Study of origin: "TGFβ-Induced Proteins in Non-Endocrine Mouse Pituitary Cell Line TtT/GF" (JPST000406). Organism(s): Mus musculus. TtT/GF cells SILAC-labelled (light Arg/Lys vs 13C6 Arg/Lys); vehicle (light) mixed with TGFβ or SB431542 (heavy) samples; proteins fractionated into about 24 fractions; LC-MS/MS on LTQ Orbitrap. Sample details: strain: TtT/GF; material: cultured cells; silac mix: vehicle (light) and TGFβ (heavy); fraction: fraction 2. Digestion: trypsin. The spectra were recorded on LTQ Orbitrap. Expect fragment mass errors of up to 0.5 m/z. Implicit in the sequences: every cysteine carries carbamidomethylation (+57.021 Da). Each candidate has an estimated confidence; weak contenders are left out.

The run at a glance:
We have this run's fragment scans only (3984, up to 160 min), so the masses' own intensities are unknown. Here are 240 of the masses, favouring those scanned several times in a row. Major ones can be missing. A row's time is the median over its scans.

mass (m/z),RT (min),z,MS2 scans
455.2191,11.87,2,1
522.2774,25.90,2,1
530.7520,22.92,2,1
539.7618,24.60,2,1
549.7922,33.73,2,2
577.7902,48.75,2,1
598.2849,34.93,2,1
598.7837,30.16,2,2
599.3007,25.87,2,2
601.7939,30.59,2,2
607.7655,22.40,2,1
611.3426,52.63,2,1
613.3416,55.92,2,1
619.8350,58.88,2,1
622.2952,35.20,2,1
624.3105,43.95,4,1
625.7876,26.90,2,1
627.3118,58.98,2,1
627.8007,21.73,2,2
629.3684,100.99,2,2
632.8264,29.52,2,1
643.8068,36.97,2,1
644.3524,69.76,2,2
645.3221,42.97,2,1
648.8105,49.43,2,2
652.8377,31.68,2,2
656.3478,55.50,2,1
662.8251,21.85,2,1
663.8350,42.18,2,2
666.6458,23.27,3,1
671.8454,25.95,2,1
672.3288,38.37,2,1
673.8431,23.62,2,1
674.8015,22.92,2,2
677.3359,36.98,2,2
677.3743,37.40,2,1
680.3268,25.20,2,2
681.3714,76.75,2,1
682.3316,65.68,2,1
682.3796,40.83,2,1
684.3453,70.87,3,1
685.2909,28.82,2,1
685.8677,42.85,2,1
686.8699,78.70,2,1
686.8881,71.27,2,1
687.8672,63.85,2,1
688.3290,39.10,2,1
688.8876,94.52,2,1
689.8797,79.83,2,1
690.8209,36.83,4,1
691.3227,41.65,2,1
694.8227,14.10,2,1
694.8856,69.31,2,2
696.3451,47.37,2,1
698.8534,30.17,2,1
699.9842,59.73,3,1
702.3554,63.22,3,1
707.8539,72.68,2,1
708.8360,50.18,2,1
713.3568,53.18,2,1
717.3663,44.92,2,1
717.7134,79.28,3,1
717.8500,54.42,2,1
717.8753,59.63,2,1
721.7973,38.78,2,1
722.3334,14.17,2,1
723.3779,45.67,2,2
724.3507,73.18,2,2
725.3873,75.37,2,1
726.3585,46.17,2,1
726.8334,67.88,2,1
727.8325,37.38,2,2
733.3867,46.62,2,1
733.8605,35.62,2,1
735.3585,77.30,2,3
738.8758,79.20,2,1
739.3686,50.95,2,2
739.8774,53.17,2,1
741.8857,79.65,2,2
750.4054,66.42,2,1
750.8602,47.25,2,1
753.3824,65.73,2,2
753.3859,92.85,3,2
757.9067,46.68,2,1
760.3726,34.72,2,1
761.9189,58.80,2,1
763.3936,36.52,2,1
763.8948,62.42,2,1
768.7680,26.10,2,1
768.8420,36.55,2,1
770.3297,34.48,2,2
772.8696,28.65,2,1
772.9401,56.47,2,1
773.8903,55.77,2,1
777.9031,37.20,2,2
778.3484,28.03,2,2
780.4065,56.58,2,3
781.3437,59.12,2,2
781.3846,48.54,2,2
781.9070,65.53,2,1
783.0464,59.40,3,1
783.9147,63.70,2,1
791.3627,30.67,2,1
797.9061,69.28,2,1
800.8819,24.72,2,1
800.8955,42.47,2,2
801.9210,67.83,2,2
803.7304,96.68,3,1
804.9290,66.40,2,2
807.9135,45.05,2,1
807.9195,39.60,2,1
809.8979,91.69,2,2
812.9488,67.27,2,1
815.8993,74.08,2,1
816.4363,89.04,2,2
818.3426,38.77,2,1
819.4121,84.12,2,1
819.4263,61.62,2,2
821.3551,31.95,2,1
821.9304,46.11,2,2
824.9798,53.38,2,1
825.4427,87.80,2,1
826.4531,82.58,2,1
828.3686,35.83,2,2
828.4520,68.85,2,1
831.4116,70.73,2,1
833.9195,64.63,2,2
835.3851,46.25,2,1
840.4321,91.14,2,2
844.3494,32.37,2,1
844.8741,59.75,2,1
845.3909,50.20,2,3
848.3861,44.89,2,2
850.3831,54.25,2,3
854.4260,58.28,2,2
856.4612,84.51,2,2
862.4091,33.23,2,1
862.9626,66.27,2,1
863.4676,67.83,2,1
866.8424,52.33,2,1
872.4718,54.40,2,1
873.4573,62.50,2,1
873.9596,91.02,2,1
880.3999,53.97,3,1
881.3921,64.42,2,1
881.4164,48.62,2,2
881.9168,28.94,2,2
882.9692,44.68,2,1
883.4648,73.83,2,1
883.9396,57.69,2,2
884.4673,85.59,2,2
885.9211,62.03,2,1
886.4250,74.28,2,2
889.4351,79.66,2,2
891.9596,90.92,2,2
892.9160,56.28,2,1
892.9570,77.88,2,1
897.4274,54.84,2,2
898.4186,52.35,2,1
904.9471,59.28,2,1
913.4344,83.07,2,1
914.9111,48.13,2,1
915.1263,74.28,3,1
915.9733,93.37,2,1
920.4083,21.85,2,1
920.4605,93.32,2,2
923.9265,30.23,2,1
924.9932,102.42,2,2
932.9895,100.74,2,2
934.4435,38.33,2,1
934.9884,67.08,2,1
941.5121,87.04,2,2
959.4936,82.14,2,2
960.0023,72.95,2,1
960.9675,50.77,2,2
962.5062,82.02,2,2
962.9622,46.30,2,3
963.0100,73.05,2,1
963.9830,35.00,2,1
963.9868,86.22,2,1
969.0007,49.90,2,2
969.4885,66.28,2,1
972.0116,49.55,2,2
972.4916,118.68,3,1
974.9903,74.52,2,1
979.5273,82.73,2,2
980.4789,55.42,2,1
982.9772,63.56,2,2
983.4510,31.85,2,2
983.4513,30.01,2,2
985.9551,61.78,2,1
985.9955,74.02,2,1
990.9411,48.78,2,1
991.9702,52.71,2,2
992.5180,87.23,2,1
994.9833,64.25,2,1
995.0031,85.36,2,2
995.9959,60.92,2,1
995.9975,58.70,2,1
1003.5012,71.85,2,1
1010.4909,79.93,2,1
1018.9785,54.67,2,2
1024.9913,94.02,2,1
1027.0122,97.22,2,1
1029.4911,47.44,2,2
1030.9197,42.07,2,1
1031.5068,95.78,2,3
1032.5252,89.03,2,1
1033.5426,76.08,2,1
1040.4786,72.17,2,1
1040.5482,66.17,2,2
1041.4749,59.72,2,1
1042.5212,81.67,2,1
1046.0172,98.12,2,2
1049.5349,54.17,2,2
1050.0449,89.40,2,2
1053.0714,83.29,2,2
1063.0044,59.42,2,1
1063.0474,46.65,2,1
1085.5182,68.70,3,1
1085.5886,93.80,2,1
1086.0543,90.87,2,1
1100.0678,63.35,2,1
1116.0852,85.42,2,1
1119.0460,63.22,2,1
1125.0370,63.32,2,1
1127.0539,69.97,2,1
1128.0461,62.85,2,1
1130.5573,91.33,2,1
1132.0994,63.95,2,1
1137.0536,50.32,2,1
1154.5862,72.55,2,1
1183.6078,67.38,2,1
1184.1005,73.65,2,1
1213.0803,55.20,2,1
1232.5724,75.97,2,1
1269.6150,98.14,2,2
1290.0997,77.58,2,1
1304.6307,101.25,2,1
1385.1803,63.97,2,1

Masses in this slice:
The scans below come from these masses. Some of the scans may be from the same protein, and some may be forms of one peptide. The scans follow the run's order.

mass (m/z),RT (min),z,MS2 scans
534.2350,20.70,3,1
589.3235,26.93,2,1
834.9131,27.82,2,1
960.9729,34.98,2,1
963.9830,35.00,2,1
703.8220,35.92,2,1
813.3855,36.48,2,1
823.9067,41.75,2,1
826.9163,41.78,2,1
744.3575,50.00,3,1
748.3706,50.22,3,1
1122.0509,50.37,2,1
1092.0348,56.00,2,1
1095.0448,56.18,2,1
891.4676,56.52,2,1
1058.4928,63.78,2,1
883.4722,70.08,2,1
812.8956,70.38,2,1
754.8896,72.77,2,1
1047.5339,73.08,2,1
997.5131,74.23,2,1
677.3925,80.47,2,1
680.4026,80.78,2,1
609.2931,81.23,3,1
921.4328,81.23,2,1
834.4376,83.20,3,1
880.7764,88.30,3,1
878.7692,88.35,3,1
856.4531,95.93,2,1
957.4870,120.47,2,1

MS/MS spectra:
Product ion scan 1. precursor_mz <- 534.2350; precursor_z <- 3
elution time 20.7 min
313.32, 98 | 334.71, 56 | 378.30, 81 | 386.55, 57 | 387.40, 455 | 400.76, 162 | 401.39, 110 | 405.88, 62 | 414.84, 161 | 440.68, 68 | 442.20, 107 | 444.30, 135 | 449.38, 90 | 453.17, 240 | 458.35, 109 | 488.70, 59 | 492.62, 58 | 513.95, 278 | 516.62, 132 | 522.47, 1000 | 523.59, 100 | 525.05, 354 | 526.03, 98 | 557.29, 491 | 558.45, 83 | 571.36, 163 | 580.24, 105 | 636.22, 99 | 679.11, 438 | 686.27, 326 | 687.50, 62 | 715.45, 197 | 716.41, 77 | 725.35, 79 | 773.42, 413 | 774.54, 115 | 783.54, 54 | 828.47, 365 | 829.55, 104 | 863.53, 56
Putative peptide: IIHEDGYSEDECK(+6) - 0.99
What each peak is:
mz,ion
313.32,y_2
442.20,y_3
557.29,y_4
686.27,y_5
773.42,y_6
387.40,y_6^2
828.47,b_7
414.84,b_7^2
458.35,b_8^2
378.30,y_6-H2O^2
405.88,b_7-H2O^2
449.38,b_8-H2O^2
513.95,b_9-H2O^2
571.36,b_10-H2O^2
558.45,y_4 iso1
774.54,y_6 iso1
829.55,b_7 iso1

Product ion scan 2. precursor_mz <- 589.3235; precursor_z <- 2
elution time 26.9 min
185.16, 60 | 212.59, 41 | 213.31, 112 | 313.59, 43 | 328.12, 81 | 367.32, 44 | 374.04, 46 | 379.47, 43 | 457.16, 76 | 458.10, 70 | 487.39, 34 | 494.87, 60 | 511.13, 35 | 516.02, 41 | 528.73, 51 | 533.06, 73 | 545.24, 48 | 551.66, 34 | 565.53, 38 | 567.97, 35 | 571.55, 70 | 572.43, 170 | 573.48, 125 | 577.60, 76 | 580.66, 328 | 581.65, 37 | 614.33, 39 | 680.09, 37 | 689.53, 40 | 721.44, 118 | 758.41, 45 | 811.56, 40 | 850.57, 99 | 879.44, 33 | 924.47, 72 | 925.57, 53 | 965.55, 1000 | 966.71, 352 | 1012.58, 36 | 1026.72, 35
Putative peptide: LVDEEPQLTK(+6) - 0.99
What each peak is:
mz,ion
367.32,y_3
721.44,y_6
850.57,y_7
965.55,y_8
213.31,b_2
328.12,b_3
457.16,b_4
811.56,b_7
924.47,b_8
185.16,a_2
580.66,p-H2O^2
925.57,b_8 iso1
966.71,y_8 iso1

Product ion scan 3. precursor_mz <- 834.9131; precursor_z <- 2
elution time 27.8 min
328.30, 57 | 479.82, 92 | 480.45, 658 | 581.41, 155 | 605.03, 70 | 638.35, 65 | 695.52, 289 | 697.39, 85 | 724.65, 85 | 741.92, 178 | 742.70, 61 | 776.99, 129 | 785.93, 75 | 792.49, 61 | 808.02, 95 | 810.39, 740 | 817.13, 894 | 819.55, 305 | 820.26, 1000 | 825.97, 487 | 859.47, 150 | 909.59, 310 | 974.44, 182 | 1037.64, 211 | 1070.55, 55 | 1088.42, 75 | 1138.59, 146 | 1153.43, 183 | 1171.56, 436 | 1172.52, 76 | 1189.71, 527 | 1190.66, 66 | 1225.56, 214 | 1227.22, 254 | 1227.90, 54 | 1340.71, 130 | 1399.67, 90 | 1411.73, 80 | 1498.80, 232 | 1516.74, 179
Putative peptide: VSAADSTQVDGGTPMVK(+6) - 0.99
What each peak is:
mz,ion
480.45,y_4
581.41,y_5
638.35,y_6
695.52,y_7
810.39,y_8
909.59,y_9
1037.64,y_10
1138.59,y_11
1225.56,y_12
1340.71,y_13
1411.73,y_14
741.92,y_15^2
859.47,b_9
974.44,b_10
1088.42,b_12
1189.71,b_13
1516.74,b_16
792.49,y_8-H2O
697.39,y_14-H2O^2
1070.55,b_12-H2O
1171.56,b_13-H2O
1399.67,b_15-H2O
1498.80,b_16-H2O
825.97,p-H2O^2
1190.66,b_13 iso1

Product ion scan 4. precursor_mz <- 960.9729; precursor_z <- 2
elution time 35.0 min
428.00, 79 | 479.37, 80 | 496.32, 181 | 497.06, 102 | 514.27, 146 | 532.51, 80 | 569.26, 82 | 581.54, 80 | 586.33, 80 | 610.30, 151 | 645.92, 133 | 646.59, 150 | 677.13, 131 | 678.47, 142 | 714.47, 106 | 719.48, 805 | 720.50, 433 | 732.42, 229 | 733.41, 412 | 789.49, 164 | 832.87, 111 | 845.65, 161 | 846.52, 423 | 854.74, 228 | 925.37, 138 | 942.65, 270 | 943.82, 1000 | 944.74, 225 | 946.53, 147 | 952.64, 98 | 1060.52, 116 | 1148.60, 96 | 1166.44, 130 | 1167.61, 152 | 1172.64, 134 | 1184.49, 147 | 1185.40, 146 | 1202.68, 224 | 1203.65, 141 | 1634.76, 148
Putative peptide: VETTTSLENGGLPSSAETK - 0.90
What each peak is:
mz,ion
719.48,y_7
946.53,y_10
1060.52,y_11
532.51,b_5
732.42,b_7
1202.68,b_12
1172.64,y_12-NH3
586.33,y_12-H2O^2
514.27,b_5-H2O
714.47,b_7-H2O
1184.49,b_12-H2O
720.50,y_7 iso1
1203.65,b_12 iso1

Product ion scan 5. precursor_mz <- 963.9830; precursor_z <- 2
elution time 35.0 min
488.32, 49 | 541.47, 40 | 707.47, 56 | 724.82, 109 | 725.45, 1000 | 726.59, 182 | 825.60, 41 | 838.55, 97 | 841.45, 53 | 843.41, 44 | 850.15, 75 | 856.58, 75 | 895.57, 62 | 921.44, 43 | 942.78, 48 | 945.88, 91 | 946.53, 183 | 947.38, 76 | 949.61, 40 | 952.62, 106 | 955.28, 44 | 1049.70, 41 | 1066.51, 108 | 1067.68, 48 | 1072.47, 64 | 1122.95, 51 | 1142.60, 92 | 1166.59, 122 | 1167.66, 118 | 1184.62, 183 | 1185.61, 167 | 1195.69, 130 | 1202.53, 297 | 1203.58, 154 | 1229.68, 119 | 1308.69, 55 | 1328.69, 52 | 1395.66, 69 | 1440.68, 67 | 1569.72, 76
Compared with scan 4, the neutral mass is about 6.02 Da heavier. The peaks in common include scan 4's b_12. Shifted by that mass: scan 4's y_7 to 725.45, y_10 to 952.62, y_11 to 1066.51.
Putative peptide: VETTTSLENGGLPSSAETK(+6) - 0.99
What each peak is:
mz,ion
541.47,y_5
725.45,y_7
838.55,y_8
895.57,y_9
952.62,y_10
1066.51,y_11
1195.69,y_12
1308.69,y_13
1395.66,y_14
850.15,y_17^2
1202.53,b_12
707.47,y_7-H2O
1049.70,y_11-NH3
843.41,b_8-H2O
1072.47,b_11-NH3
1184.62,b_12-H2O
955.28,p-H2O^2
726.59,y_7 iso1
1067.68,y_11 iso1
1203.58,b_12 iso1

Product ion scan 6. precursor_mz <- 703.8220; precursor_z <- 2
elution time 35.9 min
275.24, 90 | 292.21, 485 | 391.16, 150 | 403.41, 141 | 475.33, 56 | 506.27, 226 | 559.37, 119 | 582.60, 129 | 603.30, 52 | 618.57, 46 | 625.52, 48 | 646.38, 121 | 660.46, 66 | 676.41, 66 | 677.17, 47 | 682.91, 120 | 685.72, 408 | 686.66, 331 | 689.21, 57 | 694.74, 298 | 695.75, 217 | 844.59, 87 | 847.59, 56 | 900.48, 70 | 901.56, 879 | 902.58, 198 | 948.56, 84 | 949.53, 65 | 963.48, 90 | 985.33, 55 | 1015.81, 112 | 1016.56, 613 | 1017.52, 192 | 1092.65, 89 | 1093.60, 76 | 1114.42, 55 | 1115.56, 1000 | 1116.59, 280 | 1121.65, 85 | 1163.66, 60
Putative peptide: YQVDPDACFSAK(+6) - 0.99
What each peak is:
mz,ion
901.56,y_8
1016.56,y_9
1115.56,y_10
292.21,b_2
391.16,b_3
506.27,b_4
603.30,b_5
275.24,b_2-NH3
694.74,p-H2O^2
902.58,y_8 iso1
1017.52,y_9 iso1
1116.59,y_10 iso1

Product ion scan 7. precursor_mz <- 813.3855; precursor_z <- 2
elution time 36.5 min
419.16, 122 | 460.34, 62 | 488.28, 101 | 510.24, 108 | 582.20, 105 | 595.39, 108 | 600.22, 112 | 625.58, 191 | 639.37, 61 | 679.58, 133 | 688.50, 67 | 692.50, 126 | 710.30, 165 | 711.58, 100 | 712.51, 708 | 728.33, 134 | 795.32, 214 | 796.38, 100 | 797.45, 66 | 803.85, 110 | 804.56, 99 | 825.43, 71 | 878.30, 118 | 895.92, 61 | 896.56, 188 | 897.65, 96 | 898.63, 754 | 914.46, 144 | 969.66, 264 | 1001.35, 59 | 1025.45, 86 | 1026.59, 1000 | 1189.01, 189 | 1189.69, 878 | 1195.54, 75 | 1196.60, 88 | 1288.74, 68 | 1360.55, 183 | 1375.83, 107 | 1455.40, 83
Putative peptide: YSSVYGASVSDEDLK(+6) - 0.99
What each peak is:
mz,ion
510.24,y_4
625.58,y_5
712.51,y_6
898.63,y_8
969.66,y_9
1026.59,y_10
1189.69,y_11
595.39,y_11^2
1288.74,y_12
1375.83,y_13
688.50,y_13^2
600.22,b_5
728.33,b_7
914.46,b_9
1001.35,b_10
1360.55,b_13
679.58,y_13-H2O^2
419.16,b_4-H2O
582.20,b_5-H2O
639.37,b_6-H2O
710.30,b_7-H2O
896.56,b_9-H2O
804.56,p-H2O^2
897.65,b_9-H2O iso1

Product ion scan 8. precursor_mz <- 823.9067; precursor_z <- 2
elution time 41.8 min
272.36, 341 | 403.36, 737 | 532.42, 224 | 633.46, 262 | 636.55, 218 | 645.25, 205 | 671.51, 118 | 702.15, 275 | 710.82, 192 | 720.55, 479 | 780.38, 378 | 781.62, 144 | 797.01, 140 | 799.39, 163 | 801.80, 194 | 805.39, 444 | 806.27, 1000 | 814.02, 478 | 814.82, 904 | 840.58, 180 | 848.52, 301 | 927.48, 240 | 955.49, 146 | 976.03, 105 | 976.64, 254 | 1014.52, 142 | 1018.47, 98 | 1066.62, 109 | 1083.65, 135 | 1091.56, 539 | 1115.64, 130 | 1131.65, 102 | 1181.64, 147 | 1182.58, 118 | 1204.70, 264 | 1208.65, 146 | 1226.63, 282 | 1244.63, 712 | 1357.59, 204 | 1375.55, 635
Putative peptide: LLSELDQQSTEMPR - 0.99
What each peak is:
mz,ion
272.36,y_2
403.36,y_3
532.42,y_4
633.46,y_5
720.55,y_6
848.52,y_7
976.64,y_8
1091.56,y_9
1204.70,y_10
671.51,b_6
927.48,b_8
1014.52,b_9
1115.64,b_10
1244.63,b_11
702.15,y_12-H2O^2
1226.63,b_11-H2O
814.82,p-H2O^2

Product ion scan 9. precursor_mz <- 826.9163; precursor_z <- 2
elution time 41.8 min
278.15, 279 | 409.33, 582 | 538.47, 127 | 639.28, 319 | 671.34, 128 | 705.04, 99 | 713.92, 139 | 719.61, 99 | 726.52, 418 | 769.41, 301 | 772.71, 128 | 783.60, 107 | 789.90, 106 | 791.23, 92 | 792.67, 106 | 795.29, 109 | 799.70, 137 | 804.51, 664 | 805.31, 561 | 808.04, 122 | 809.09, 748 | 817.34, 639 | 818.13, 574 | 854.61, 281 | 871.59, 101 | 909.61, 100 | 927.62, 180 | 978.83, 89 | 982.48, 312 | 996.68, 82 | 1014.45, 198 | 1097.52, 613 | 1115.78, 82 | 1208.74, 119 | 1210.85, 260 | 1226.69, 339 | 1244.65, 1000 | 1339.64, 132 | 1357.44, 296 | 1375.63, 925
Against scan 8, the neutral mass is about 6.02 Da heavier. The peaks in common include that scan's b_6, b_8, b_9, b_10 and b_11. Shifted by that mass: that scan's y_2 to 278.15, y_3 to 409.33, y_5 to 639.28, y_6 to 726.52, y_7 to 854.61.
Putative peptide: LLSELDQQSTEMPR(+6) - 0.99
What each peak is:
mz,ion
278.15,y_2
409.33,y_3
639.28,y_5
726.52,y_6
854.61,y_7
982.48,y_8
1097.52,y_9
1210.85,y_10
1339.64,y_11
713.92,y_12^2
671.34,b_6
927.62,b_8
1014.45,b_9
1115.78,b_10
1244.65,b_11
1375.63,b_12
705.04,y_12-H2O^2
909.61,b_8-H2O
996.68,b_9-H2O
1226.69,b_11-H2O
538.47,y_4 or b_5-H2O

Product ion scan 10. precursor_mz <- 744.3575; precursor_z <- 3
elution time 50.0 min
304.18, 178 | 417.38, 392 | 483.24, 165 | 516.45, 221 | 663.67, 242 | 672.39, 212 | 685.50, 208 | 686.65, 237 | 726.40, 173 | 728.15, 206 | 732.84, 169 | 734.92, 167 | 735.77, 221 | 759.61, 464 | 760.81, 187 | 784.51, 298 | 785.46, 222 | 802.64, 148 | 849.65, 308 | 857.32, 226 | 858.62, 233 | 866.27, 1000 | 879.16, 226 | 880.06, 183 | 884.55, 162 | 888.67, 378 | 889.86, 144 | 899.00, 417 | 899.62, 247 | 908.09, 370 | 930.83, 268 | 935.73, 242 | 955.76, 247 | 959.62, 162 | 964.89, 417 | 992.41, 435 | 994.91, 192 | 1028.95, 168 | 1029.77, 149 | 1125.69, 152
Putative peptide: ENQEPLRFEEAEDQVLER - 0.99
What each peak is:
mz,ion
304.18,y_2
417.38,y_3
516.45,y_4
759.61,y_6
888.67,y_7
959.62,y_8
866.27,y_14^2
930.83,y_15^2
994.91,y_16^2
672.39,b_11^2
858.62,b_14^2
908.09,b_15^2
964.89,b_16^2
1028.95,b_17^2
483.24,b_4-H2O
1125.69,b_9-H2O
728.15,b_12-H2O^2
899.00,b_15-H2O^2
955.76,b_16-H2O^2
663.67,b_11-H2O^2 or y_16^3
849.65,b_14-H2O^2 or b_7-H2O
889.86,y_7 iso1

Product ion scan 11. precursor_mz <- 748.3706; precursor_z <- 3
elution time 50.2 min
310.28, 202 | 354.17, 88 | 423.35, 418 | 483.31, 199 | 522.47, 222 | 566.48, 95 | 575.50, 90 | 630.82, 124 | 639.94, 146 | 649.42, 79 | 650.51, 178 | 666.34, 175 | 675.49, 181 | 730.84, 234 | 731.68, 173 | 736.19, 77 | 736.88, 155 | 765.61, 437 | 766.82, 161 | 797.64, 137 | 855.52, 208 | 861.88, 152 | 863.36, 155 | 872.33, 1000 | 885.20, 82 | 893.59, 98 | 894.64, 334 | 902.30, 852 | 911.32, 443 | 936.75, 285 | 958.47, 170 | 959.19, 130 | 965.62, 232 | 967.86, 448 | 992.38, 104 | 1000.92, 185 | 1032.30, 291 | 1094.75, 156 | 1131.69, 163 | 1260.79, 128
Against scan 10, this peptide measures about 12.04 Da heavier. Moved by the same mass, divided by the ion's charge: scan 10's y_14^2 to 872.33, y_15^2 to 936.75, y_16^2 to 1000.92.
Putative peptide: ENQEPLR(+6)FEEAEDQVLER(+6) - 0.99
What each peak is:
mz,ion
310.28,y_2
423.35,y_3
522.47,y_4
650.51,y_5
765.61,y_6
894.64,y_7
965.62,y_8
1094.75,y_9
872.33,y_14^2
936.75,y_15^2
1000.92,y_16^2
575.50,b_9^2
639.94,b_10^2
675.49,b_11^2
797.64,b_13^2
861.88,b_14^2
911.32,b_15^2
967.86,b_16^2
1032.30,b_17^2
354.17,b_3-H2O
483.31,b_4-H2O
855.52,b_7-H2O
1131.69,b_9-H2O
566.48,b_9-H2O^2
902.30,b_15-H2O^2

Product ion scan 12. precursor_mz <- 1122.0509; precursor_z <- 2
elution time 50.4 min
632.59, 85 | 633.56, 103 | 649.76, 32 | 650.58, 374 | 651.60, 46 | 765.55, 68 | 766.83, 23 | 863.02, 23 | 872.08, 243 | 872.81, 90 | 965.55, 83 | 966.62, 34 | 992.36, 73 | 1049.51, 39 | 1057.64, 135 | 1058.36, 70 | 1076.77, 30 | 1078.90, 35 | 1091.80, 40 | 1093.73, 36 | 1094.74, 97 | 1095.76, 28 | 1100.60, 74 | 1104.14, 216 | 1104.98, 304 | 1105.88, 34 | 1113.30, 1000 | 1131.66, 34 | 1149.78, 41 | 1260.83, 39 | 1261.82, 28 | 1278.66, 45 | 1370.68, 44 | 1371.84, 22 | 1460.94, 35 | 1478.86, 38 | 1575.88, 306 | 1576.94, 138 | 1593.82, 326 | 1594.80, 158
Same neutral mass as scan 11, in a different charge state and at about the same time. The peaks in common include that scan's y_5, y_6, y_8, y_9 and y_14^2.
Putative peptide: ENQEPLR(+6)FEEAEDQVLER(+6) - 0.90
What each peak is:
mz,ion
650.58,y_5
765.55,y_6
965.55,y_8
1094.74,y_9
1370.68,y_11
872.08,y_14^2
1057.64,y_17^2
1149.78,b_9
1278.66,b_10
1478.86,b_12
1593.82,b_13
632.59,y_5-H2O
633.56,y_5-NH3
1076.77,y_9-H2O
1131.66,b_9-H2O
1260.83,b_10-H2O
1460.94,b_12-H2O
1575.88,b_13-H2O
1113.30,p-H2O^2
651.60,y_5 iso1
966.62,y_8 iso1
1095.76,y_9 iso1
1371.84,y_11 iso1
1576.94,b_13-H2O iso1
1594.80,b_13 iso1

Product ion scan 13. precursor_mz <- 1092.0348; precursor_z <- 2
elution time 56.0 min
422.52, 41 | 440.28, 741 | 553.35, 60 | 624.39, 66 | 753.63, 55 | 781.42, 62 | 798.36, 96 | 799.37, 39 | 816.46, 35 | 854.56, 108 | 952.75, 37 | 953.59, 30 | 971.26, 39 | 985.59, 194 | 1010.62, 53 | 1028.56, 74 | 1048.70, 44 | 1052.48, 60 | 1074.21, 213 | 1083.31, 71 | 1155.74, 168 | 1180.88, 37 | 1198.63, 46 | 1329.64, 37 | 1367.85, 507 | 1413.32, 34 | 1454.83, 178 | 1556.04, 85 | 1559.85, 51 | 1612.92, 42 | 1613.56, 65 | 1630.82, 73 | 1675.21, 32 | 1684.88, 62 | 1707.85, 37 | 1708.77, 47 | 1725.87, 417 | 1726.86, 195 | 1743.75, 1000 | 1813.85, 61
Putative peptide: QLQEETSPDGIMTEALPPAR - 0.99
What each peak is:
mz,ion
440.28,y_4
553.35,y_5
624.39,y_6
753.63,y_7
854.56,y_8
985.59,y_9
1155.74,y_11
1367.85,y_13
1454.83,y_14
1556.04,y_15
1684.88,y_16
1813.85,y_17
816.46,b_7
1028.56,b_9
1198.63,b_11
1329.64,b_12
1559.85,b_14
1630.82,b_15
1743.75,b_16
422.52,y_4-H2O
798.36,b_7-H2O
1010.62,b_9-H2O
1612.92,b_15-H2O
1725.87,b_16-H2O
1083.31,p-H2O^2

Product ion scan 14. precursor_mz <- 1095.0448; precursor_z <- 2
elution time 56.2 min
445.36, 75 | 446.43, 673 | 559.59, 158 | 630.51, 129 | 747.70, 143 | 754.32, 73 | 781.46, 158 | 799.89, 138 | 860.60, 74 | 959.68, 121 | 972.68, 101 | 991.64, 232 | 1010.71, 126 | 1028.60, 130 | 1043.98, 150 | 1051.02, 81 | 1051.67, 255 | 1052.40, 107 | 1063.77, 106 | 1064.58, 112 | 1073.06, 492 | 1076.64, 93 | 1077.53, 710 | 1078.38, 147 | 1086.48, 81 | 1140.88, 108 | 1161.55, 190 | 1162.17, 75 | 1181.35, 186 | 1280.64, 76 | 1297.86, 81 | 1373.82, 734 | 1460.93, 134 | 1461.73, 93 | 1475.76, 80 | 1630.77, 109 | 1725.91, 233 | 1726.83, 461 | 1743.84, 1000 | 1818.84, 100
Compared with scan 13, this peptide measures about 6.02 Da heavier. The peaks in common include scan 13's b_9, b_15 and b_16. Shifted by that mass: scan 13's y_4 to 446.43, y_5 to 559.59, y_6 to 630.51, y_8 to 860.60, y_9 to 991.64.
Putative peptide: QLQEETSPDGIMTEALPPAR(+6) - 0.90
What each peak is:
mz,ion
446.43,y_4
559.59,y_5
630.51,y_6
860.60,y_8
991.64,y_9
1161.55,y_11
1373.82,y_13
1460.93,y_14
781.46,y_15^2
1028.60,b_9
1630.77,b_15
1743.84,b_16
1010.71,b_9-H2O
1725.91,b_16-H2O
1726.83,b_16-NH3
1086.48,p-H2O^2
1461.73,y_14 iso1

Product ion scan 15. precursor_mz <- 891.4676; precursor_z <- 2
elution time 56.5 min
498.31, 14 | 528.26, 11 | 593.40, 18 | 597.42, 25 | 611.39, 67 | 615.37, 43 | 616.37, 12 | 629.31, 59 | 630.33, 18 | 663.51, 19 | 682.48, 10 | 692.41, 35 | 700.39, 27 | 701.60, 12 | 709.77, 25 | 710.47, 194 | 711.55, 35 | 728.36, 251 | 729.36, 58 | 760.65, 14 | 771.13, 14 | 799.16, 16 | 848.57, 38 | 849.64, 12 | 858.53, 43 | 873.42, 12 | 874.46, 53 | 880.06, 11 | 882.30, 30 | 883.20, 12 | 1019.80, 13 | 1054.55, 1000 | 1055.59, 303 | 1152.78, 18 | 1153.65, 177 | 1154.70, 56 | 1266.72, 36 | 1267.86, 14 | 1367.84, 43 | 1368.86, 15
Putative peptide: LSDVTLVPVSCSELEK(+6) - 0.90
What each peak is:
mz,ion
858.53,y_7
1054.55,y_9
1153.65,y_10
1266.72,y_11
1367.84,y_12
629.31,b_6
728.36,b_7
498.31,b_5-H2O
710.47,b_7-H2O
700.39,a_7
630.33,b_6 iso1
711.55,b_7-H2O iso1
729.36,b_7 iso1
1055.59,y_9 iso1
1154.70,y_10 iso1
1267.86,y_11 iso1
1368.86,y_12 iso1

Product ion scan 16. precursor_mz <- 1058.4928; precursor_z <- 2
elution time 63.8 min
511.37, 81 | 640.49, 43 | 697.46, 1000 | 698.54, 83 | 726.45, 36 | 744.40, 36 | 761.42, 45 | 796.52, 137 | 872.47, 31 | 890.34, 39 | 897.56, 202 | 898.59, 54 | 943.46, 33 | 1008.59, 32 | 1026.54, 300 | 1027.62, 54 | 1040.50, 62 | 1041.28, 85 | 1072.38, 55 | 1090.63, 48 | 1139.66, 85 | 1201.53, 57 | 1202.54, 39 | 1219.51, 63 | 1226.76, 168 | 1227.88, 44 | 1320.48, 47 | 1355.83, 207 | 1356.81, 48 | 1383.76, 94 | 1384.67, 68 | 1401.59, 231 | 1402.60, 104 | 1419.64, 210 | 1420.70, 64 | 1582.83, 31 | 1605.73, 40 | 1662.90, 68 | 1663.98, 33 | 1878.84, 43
Putative peptide: SSETENIESLETVGECLGR(+6) - 0.99
What each peak is:
mz,ion
511.37,y_4
640.49,y_5
697.46,y_6
796.52,y_7
897.56,y_8
1026.54,y_9
1139.66,y_10
1226.76,y_11
1355.83,y_12
1582.83,y_14
761.42,b_7
890.34,b_8
1090.63,b_10
1219.51,b_11
1320.48,b_12
1419.64,b_13
1605.73,b_15
1878.84,b_17
1008.59,y_9-H2O
744.40,b_7-NH3
872.47,b_8-H2O
1072.38,b_10-H2O
1201.53,b_11-H2O
1401.59,b_13-H2O
698.54,y_6 iso1
898.59,y_8 iso1
1027.62,y_9 iso1
1227.88,y_11 iso1
1356.81,y_12 iso1
1402.60,b_13-H2O iso1
1420.70,b_13 iso1

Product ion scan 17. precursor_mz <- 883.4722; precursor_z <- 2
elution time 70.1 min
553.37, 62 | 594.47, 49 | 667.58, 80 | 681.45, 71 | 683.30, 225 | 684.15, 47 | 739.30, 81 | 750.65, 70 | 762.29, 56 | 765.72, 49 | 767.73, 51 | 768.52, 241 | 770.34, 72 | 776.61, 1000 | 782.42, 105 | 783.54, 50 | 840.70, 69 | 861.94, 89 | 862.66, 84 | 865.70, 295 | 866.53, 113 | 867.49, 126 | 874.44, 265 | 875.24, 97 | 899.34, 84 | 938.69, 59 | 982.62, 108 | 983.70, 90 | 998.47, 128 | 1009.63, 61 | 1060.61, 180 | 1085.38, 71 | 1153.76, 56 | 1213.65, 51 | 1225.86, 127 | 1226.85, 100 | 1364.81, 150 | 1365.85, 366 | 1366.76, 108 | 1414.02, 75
Putative peptide: DIEQASLAAVSQSLATR(+6) - 0.90
What each peak is:
mz,ion
553.37,y_5
681.45,y_6
768.52,y_7
867.49,y_8
938.69,y_9
1009.63,y_10
899.34,b_9
998.47,b_10
1085.38,b_11
1213.65,b_12
739.30,b_7-H2O
874.44,p-H2O^2

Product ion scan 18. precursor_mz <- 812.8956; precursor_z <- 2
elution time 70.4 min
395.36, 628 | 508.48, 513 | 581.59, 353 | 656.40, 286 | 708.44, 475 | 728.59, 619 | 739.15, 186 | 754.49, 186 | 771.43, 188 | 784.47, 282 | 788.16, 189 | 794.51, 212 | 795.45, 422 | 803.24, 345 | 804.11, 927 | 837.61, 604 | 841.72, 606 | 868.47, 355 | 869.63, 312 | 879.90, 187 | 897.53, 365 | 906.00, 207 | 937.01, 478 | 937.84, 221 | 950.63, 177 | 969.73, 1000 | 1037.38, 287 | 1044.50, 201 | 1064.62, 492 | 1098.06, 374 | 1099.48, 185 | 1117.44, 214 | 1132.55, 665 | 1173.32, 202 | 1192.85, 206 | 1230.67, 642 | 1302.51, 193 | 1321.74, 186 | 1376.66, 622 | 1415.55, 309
Putative peptide: FTDEYQLFEELGK(+6) - 0.99
What each peak is:
mz,ion
581.59,y_5
728.59,y_6
841.72,y_7
969.73,y_8
1132.55,y_9
1376.66,y_11
656.40,b_5
784.47,b_6
897.53,b_7
1044.50,b_8
1302.51,b_10
1415.55,b_11
804.11,p-H2O^2

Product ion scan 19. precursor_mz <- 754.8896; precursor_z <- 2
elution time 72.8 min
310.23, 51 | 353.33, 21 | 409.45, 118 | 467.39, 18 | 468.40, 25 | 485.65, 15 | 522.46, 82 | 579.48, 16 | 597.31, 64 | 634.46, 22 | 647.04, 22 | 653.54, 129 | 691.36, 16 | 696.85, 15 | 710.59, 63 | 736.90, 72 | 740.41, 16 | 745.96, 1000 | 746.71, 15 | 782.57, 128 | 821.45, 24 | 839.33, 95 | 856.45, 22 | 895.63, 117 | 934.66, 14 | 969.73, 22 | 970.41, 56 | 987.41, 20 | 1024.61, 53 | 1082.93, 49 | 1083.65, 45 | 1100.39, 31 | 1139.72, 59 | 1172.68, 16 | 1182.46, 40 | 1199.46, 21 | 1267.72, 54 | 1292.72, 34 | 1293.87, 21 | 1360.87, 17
Putative peptide: QLQDELEMLVER(+6) - 0.99
What each peak is:
mz,ion
310.23,y_2
409.45,y_3
522.46,y_4
653.54,y_5
782.57,y_6
895.63,y_7
1024.61,y_8
1139.72,y_9
1267.72,y_10
634.46,y_10^2
856.45,b_7
987.41,b_8
353.33,b_3-NH3
467.39,b_4-H2O
468.40,b_4-NH3
597.31,b_5-NH3
710.59,b_6-NH3
839.33,b_7-NH3
969.73,b_8-H2O
970.41,b_8-NH3
1083.65,b_9-NH3
745.96,p-H2O^2

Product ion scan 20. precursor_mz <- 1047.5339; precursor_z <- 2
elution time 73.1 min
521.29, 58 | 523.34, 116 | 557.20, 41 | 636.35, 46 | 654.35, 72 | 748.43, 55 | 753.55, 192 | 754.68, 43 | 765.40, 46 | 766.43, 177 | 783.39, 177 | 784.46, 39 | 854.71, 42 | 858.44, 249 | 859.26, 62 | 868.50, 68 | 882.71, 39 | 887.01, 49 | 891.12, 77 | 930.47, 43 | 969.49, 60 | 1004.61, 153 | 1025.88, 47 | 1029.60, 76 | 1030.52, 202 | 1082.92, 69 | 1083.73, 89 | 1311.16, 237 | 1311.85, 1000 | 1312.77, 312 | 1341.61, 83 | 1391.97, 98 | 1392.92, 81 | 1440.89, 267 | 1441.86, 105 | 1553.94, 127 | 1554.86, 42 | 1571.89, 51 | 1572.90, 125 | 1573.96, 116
Putative peptide: HFHVHLKIADLMQFDDK - 0.25
What each peak is:
mz,ion
783.39,y_6
521.29,b_4
1083.73,b_9
1311.85,b_11
765.40,y_6-H2O
766.43,y_6-NH3
753.55,b_6-H2O
882.71,b_7-NH3
1553.94,b_13-NH3
754.68,b_6-H2O iso1
784.46,y_6 iso1
1312.77,b_11 iso1
1554.86,b_13-NH3 iso1

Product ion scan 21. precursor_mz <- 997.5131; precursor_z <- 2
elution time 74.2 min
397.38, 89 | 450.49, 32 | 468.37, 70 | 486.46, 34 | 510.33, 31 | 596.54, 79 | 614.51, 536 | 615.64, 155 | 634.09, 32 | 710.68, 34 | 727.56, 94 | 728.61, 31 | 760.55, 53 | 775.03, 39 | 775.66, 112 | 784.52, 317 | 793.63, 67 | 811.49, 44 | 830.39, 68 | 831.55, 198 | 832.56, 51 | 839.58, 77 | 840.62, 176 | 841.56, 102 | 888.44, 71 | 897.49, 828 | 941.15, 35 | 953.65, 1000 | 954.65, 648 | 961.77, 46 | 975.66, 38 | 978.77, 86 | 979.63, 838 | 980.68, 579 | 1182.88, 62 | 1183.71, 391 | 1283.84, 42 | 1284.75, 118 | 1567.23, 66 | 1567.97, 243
Putative peptide: LSPEPWTPETGLVTDAFK(+6) - 0.85
What each peak is:
mz,ion
486.46,y_4
1183.71,y_11
1284.75,y_12
1567.97,y_14
784.52,y_14^2
897.49,y_16^2
941.15,y_17^2
811.49,b_7
468.37,y_4-H2O
839.58,y_8-NH3
634.09,y_12-H2O^2
775.66,y_14-H2O^2
793.63,b_7-H2O

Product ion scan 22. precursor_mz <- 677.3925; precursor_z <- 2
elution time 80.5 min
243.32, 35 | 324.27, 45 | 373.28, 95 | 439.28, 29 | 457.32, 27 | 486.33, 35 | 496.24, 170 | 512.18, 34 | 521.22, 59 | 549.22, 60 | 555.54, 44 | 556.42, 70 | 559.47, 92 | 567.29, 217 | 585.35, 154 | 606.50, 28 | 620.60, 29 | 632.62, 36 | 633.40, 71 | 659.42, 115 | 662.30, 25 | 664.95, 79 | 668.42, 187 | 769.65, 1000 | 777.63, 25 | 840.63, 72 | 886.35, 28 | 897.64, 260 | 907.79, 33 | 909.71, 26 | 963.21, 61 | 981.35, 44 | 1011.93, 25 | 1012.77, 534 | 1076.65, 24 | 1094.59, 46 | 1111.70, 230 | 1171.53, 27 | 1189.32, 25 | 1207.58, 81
Putative peptide: ELVDGAPLWLLK - 0.99
What each peak is:
mz,ion
373.28,y_3
559.47,y_4
769.65,y_6
840.63,y_7
897.64,y_8
1012.77,y_9
1111.70,y_10
556.42,y_10^2
457.32,b_4
585.35,b_6
1207.58,b_11
324.27,b_3-H2O
439.28,b_4-H2O
496.24,b_5-H2O
567.29,b_6-H2O
777.63,b_8-H2O
1076.65,b_10-H2O
486.33,a_5
668.42,p-H2O^2

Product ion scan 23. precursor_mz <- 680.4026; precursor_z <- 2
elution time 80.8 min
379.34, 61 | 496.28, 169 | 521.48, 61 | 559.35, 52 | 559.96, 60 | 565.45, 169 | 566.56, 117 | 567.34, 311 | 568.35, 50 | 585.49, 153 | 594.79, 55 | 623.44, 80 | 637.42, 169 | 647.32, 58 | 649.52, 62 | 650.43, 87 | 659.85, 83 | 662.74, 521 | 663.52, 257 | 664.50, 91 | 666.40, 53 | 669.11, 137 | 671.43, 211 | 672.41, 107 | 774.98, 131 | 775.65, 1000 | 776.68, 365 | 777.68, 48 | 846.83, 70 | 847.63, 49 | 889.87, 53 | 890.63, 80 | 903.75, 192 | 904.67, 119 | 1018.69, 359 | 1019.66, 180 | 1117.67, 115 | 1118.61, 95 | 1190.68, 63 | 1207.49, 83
Compared with scan 22, the neutral mass is about 6.02 Da heavier. Recurring here: that scan's b_6 and b_11. Shifted by that mass: scan 22's y_3 to 379.34, y_4 to 565.45, y_6 to 775.65, y_7 to 846.83, y_8 to 903.75.
Putative peptide: ELVDGAPLWLLK(+6) - 0.99
What each peak is:
mz,ion
379.34,y_3
565.45,y_4
775.65,y_6
846.83,y_7
903.75,y_8
1018.69,y_9
1117.67,y_10
559.35,y_10^2
585.49,b_6
1207.49,b_11
496.28,b_5-H2O
567.34,b_6-H2O
1190.68,b_11-NH3
671.43,p-H2O^2
568.35,b_6-H2O iso1
776.68,y_6 iso1
904.67,y_8 iso1
1019.66,y_9 iso1
1118.61,y_10 iso1

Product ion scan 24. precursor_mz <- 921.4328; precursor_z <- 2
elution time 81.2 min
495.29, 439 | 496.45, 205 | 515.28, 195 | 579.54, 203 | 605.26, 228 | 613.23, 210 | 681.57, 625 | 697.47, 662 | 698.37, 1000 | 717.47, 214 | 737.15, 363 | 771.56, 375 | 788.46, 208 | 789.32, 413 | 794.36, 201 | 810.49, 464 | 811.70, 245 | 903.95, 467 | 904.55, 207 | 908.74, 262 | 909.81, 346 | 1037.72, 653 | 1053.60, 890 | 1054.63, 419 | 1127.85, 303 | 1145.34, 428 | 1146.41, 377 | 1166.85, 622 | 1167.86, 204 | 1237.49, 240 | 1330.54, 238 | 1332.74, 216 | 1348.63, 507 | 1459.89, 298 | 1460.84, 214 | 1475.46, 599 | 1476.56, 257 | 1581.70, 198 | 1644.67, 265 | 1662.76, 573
Putative peptide: MTDQEAIQDLW(ox)QWR(+6) - 0.85
What each peak is:
mz,ion
495.29,y_3
697.47,y_4
810.49,y_5
1053.60,y_7
1166.85,y_8
1237.49,y_9
605.26,b_5
789.32,b_7
1145.34,b_10
1475.46,b_12
1330.54,b_11-NH3
1644.67,b_13-NH3
1054.63,y_7 iso1
1146.41,b_10 iso1
1167.86,y_8 iso1
1476.56,b_12 iso1

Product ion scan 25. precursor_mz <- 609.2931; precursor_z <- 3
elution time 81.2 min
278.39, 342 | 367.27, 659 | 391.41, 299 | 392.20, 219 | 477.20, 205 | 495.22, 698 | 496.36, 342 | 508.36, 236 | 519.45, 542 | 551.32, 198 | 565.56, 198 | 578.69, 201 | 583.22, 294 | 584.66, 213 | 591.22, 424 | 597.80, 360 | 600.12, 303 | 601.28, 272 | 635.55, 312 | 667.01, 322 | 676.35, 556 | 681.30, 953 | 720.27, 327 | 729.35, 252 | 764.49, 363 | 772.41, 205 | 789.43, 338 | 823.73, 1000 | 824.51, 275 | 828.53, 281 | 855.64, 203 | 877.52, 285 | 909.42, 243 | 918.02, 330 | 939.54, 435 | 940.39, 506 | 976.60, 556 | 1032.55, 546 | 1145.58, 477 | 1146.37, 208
Against scan 24, the neutral mass is about 15.99 Da lighter. Recurring here: that scan's b_7, b_10 and y_3. Moved by the same mass: scan 24's y_4 to 681.30.
Putative peptide: MTDQEAIQDLWQWR(+6) - 0.99
What each peak is:
mz,ion
367.27,y_2
495.22,y_3
681.30,y_4
909.42,y_6
519.45,y_7^2
676.35,b_6
789.43,b_7
1032.55,b_9
1145.58,b_10
823.73,b_13^2
772.41,b_7-NH3

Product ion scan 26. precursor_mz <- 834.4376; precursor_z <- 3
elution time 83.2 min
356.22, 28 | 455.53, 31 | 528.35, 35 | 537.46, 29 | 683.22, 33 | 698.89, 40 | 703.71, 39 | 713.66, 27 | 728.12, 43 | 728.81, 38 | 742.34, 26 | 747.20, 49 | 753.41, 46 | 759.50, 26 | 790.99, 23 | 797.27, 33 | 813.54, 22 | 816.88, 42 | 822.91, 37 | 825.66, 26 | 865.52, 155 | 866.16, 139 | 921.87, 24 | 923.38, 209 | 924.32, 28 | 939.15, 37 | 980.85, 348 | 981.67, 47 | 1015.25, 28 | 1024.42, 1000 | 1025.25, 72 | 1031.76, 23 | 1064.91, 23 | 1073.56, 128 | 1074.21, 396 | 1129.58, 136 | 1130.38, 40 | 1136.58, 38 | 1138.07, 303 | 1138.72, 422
Putative peptide: LLEVSDDPQVLAVAAHDVGEYVR(+6) - 0.90
What each peak is:
mz,ion
728.81,y_6
703.71,y_13^2
865.52,y_16^2
923.38,y_17^2
1024.42,y_19^2
1073.56,y_20^2
1138.07,y_21^2
455.53,b_4
825.66,y_7-H2O
980.85,y_8 or y_18^2

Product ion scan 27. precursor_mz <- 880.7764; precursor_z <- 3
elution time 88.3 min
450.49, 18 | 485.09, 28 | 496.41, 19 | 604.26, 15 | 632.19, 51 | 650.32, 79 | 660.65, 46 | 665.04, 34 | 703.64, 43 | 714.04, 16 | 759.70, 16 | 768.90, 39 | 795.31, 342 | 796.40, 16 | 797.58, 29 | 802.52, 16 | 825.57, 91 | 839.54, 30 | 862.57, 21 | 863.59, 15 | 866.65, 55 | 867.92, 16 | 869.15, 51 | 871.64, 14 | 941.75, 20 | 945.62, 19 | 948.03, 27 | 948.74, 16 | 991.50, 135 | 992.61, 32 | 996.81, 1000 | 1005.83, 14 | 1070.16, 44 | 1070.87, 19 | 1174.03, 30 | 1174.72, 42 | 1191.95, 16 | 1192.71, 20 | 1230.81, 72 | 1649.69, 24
Putative peptide: QLFALSCAAEEQGMLPEDLSGVIR(+6) - 0.60
What each peak is:
mz,ion
650.32,y_6
991.50,y_9
703.64,b_13^2
768.90,b_14^2
1649.69,b_15
825.57,b_15^2
1174.03,b_22^2
1230.81,b_23^2
992.61,y_9 iso1

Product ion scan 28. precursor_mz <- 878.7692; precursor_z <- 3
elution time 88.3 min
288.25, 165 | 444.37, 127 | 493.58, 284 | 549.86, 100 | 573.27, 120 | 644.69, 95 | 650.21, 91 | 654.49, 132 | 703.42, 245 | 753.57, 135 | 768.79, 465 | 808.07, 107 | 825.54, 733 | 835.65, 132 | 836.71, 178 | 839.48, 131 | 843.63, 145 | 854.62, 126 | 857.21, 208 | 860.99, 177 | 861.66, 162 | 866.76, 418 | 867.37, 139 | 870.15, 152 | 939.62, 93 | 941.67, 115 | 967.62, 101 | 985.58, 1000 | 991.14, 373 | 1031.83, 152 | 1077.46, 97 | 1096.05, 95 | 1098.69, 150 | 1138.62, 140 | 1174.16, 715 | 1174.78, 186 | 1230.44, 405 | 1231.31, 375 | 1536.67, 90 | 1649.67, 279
Putative peptide: QLFALSCAAEEQGMLPEDLSGVIR - 0.90
What each peak is:
mz,ion
288.25,y_2
444.37,y_4
644.69,y_6
985.58,y_9
493.58,y_9^2
1098.69,y_10
549.86,y_10^2
836.71,y_15^2
1031.83,y_19^2
573.27,b_5
703.42,b_13^2
1536.67,b_14
768.79,b_14^2
1649.67,b_15
825.54,b_15^2
1096.05,b_20^2
1174.16,b_22^2
1230.44,b_23^2
967.62,y_9-H2O

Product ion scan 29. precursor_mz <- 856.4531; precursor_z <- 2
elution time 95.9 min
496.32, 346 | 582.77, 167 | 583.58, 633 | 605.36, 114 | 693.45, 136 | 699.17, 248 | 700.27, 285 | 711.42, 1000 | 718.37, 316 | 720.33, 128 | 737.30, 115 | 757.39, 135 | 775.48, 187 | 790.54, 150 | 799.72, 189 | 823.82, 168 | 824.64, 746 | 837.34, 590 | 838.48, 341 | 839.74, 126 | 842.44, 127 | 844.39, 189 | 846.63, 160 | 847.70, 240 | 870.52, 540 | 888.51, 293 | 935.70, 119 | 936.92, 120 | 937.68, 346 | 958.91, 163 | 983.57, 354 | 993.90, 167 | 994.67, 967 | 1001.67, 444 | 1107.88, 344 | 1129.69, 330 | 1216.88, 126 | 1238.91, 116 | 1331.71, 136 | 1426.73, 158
Putative peptide: GSLDTMLGLLQSDLSR(+6) - 0.99
What each peak is:
mz,ion
496.32,y_4
583.58,y_5
711.42,y_6
824.64,y_7
937.68,y_8
994.67,y_9
1107.88,y_10
1238.91,y_11
605.36,b_6
718.37,b_7
775.48,b_8
888.51,b_9
1001.67,b_10
1129.69,b_11
1216.88,b_12
1331.71,b_13
693.45,y_6-H2O
700.27,b_7-H2O
757.39,b_8-H2O
870.52,b_9-H2O
983.57,b_10-H2O
1426.73,b_14-H2O
847.70,p-H2O^2

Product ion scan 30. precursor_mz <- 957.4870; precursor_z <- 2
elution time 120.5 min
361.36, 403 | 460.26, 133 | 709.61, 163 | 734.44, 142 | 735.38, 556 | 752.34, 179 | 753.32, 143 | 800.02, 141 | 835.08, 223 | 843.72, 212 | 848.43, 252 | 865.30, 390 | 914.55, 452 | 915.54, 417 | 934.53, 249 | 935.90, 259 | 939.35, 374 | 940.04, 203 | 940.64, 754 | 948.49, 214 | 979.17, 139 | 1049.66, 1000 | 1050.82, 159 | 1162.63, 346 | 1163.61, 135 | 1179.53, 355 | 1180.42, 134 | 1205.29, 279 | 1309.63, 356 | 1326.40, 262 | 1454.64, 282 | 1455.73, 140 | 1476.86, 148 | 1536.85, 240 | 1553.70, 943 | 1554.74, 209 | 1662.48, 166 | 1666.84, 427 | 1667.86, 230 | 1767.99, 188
Putative peptide: DISCEFLSNIFQVLTK - 0.99
What each peak is:
mz,ion
361.36,y_3
460.26,y_4
735.38,y_6
848.43,y_7
1049.66,y_9
1162.63,y_10
1309.63,y_11
800.02,y_13^2
843.72,y_14^2
752.34,b_6
865.30,b_7
1179.53,b_10
1326.40,b_11
1454.64,b_12
1553.70,b_13
1666.84,b_14
1767.99,b_15
734.44,b_6-H2O
934.53,b_8-H2O
1536.85,b_13-NH3
948.49,p-H2O^2
1050.82,y_9 iso1
1163.61,y_10 iso1
1180.42,b_10 iso1
1455.73,b_12 iso1
1554.74,b_13 iso1
1667.86,b_14 iso1

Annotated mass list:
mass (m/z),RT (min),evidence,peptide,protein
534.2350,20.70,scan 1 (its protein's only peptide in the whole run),IIHEDGYSEDECK(+6),Gnai3 (rests on one peptide)
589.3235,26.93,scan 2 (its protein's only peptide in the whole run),LVDEEPQLTK(+6),Abcf2 (rests on one peptide)
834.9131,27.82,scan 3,VSAADSTQVDGGTPMVK(+6),Epb41l1
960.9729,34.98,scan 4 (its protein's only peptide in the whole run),VETTTSLENGGLPSSAETK,Cluh (rests on one peptide)
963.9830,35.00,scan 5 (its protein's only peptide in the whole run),VETTTSLENGGLPSSAETK(+6),Cluh (rests on one peptide)
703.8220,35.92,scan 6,YQVDPDACFSAK(+6),Vdac1
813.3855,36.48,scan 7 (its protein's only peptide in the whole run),YSSVYGASVSDEDLK(+6),Chchd3 (rests on one peptide)
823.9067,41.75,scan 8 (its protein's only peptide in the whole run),LLSELDQQSTEMPR,Stau1 (rests on one peptide)
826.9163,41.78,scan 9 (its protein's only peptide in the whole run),LLSELDQQSTEMPR(+6),Stau1 (rests on one peptide)
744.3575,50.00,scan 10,ENQEPLRFEEAEDQVLER,Nes
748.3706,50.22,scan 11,ENQEPLR(+6)FEEAEDQVLER(+6),Nes
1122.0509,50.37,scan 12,ENQEPLR(+6)FEEAEDQVLER(+6),Nes
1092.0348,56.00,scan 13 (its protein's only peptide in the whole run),QLQEETSPDGIMTEALPPAR,Ndufb9 (rests on one peptide)
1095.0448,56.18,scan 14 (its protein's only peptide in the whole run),QLQEETSPDGIMTEALPPAR(+6),Ndufb9 (rests on one peptide)
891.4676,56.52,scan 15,LSDVTLVPVSCSELEK(+6),Ddah2
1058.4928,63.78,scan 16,SSETENIESLETVGECLGR(+6),Nes
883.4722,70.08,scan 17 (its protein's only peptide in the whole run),DIEQASLAAVSQSLATR(+6),Tln2 (rests on one peptide)
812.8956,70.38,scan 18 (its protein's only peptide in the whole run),FTDEYQLFEELGK(+6),Camk2d (rests on one peptide)
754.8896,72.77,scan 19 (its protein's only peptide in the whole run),QLQDELEMLVER(+6),Psmd2 (rests on one peptide)
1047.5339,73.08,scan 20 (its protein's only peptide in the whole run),HFHVHLKIADLMQFDDK (only a guess),"Arhgap19, if the peptide is right (rests on one peptide)"
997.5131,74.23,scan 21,LSPEPWTPETGLVTDAFK(+6),Acsl4
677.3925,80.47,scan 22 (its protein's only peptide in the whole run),ELVDGAPLWLLK,Fbxo2 (rests on one peptide)
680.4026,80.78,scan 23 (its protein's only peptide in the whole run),ELVDGAPLWLLK(+6),Fbxo2 (rests on one peptide)
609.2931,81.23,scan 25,MTDQEAIQDLWQWR(+6),Npm1
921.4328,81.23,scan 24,MTDQEAIQDLW(ox)QWR(+6),Npm1
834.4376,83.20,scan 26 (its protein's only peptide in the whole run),LLEVSDDPQVLAVAAHDVGEYVR(+6),Atp6v1h (rests on one peptide)
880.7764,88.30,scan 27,QLFALSCAAEEQGMLPEDLSGVIR(+6) (uncertain),"Gnai2, if the peptide is right"
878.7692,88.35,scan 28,QLFALSCAAEEQGMLPEDLSGVIR,Gnai2
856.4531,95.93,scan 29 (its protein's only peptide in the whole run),GSLDTMLGLLQSDLSR(+6),Tgfb1i1 (rests on one peptide)
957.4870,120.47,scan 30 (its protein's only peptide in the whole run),DISCEFLSNIFQVLTK,Saal1 (rests on one peptide)

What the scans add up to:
- Scans 10, 11, 12 and 16: 2 peptides of Nestin (Nes, Q6P5H2). These scans cover residues 702-719 and 1106-1124 of its 1864 residues.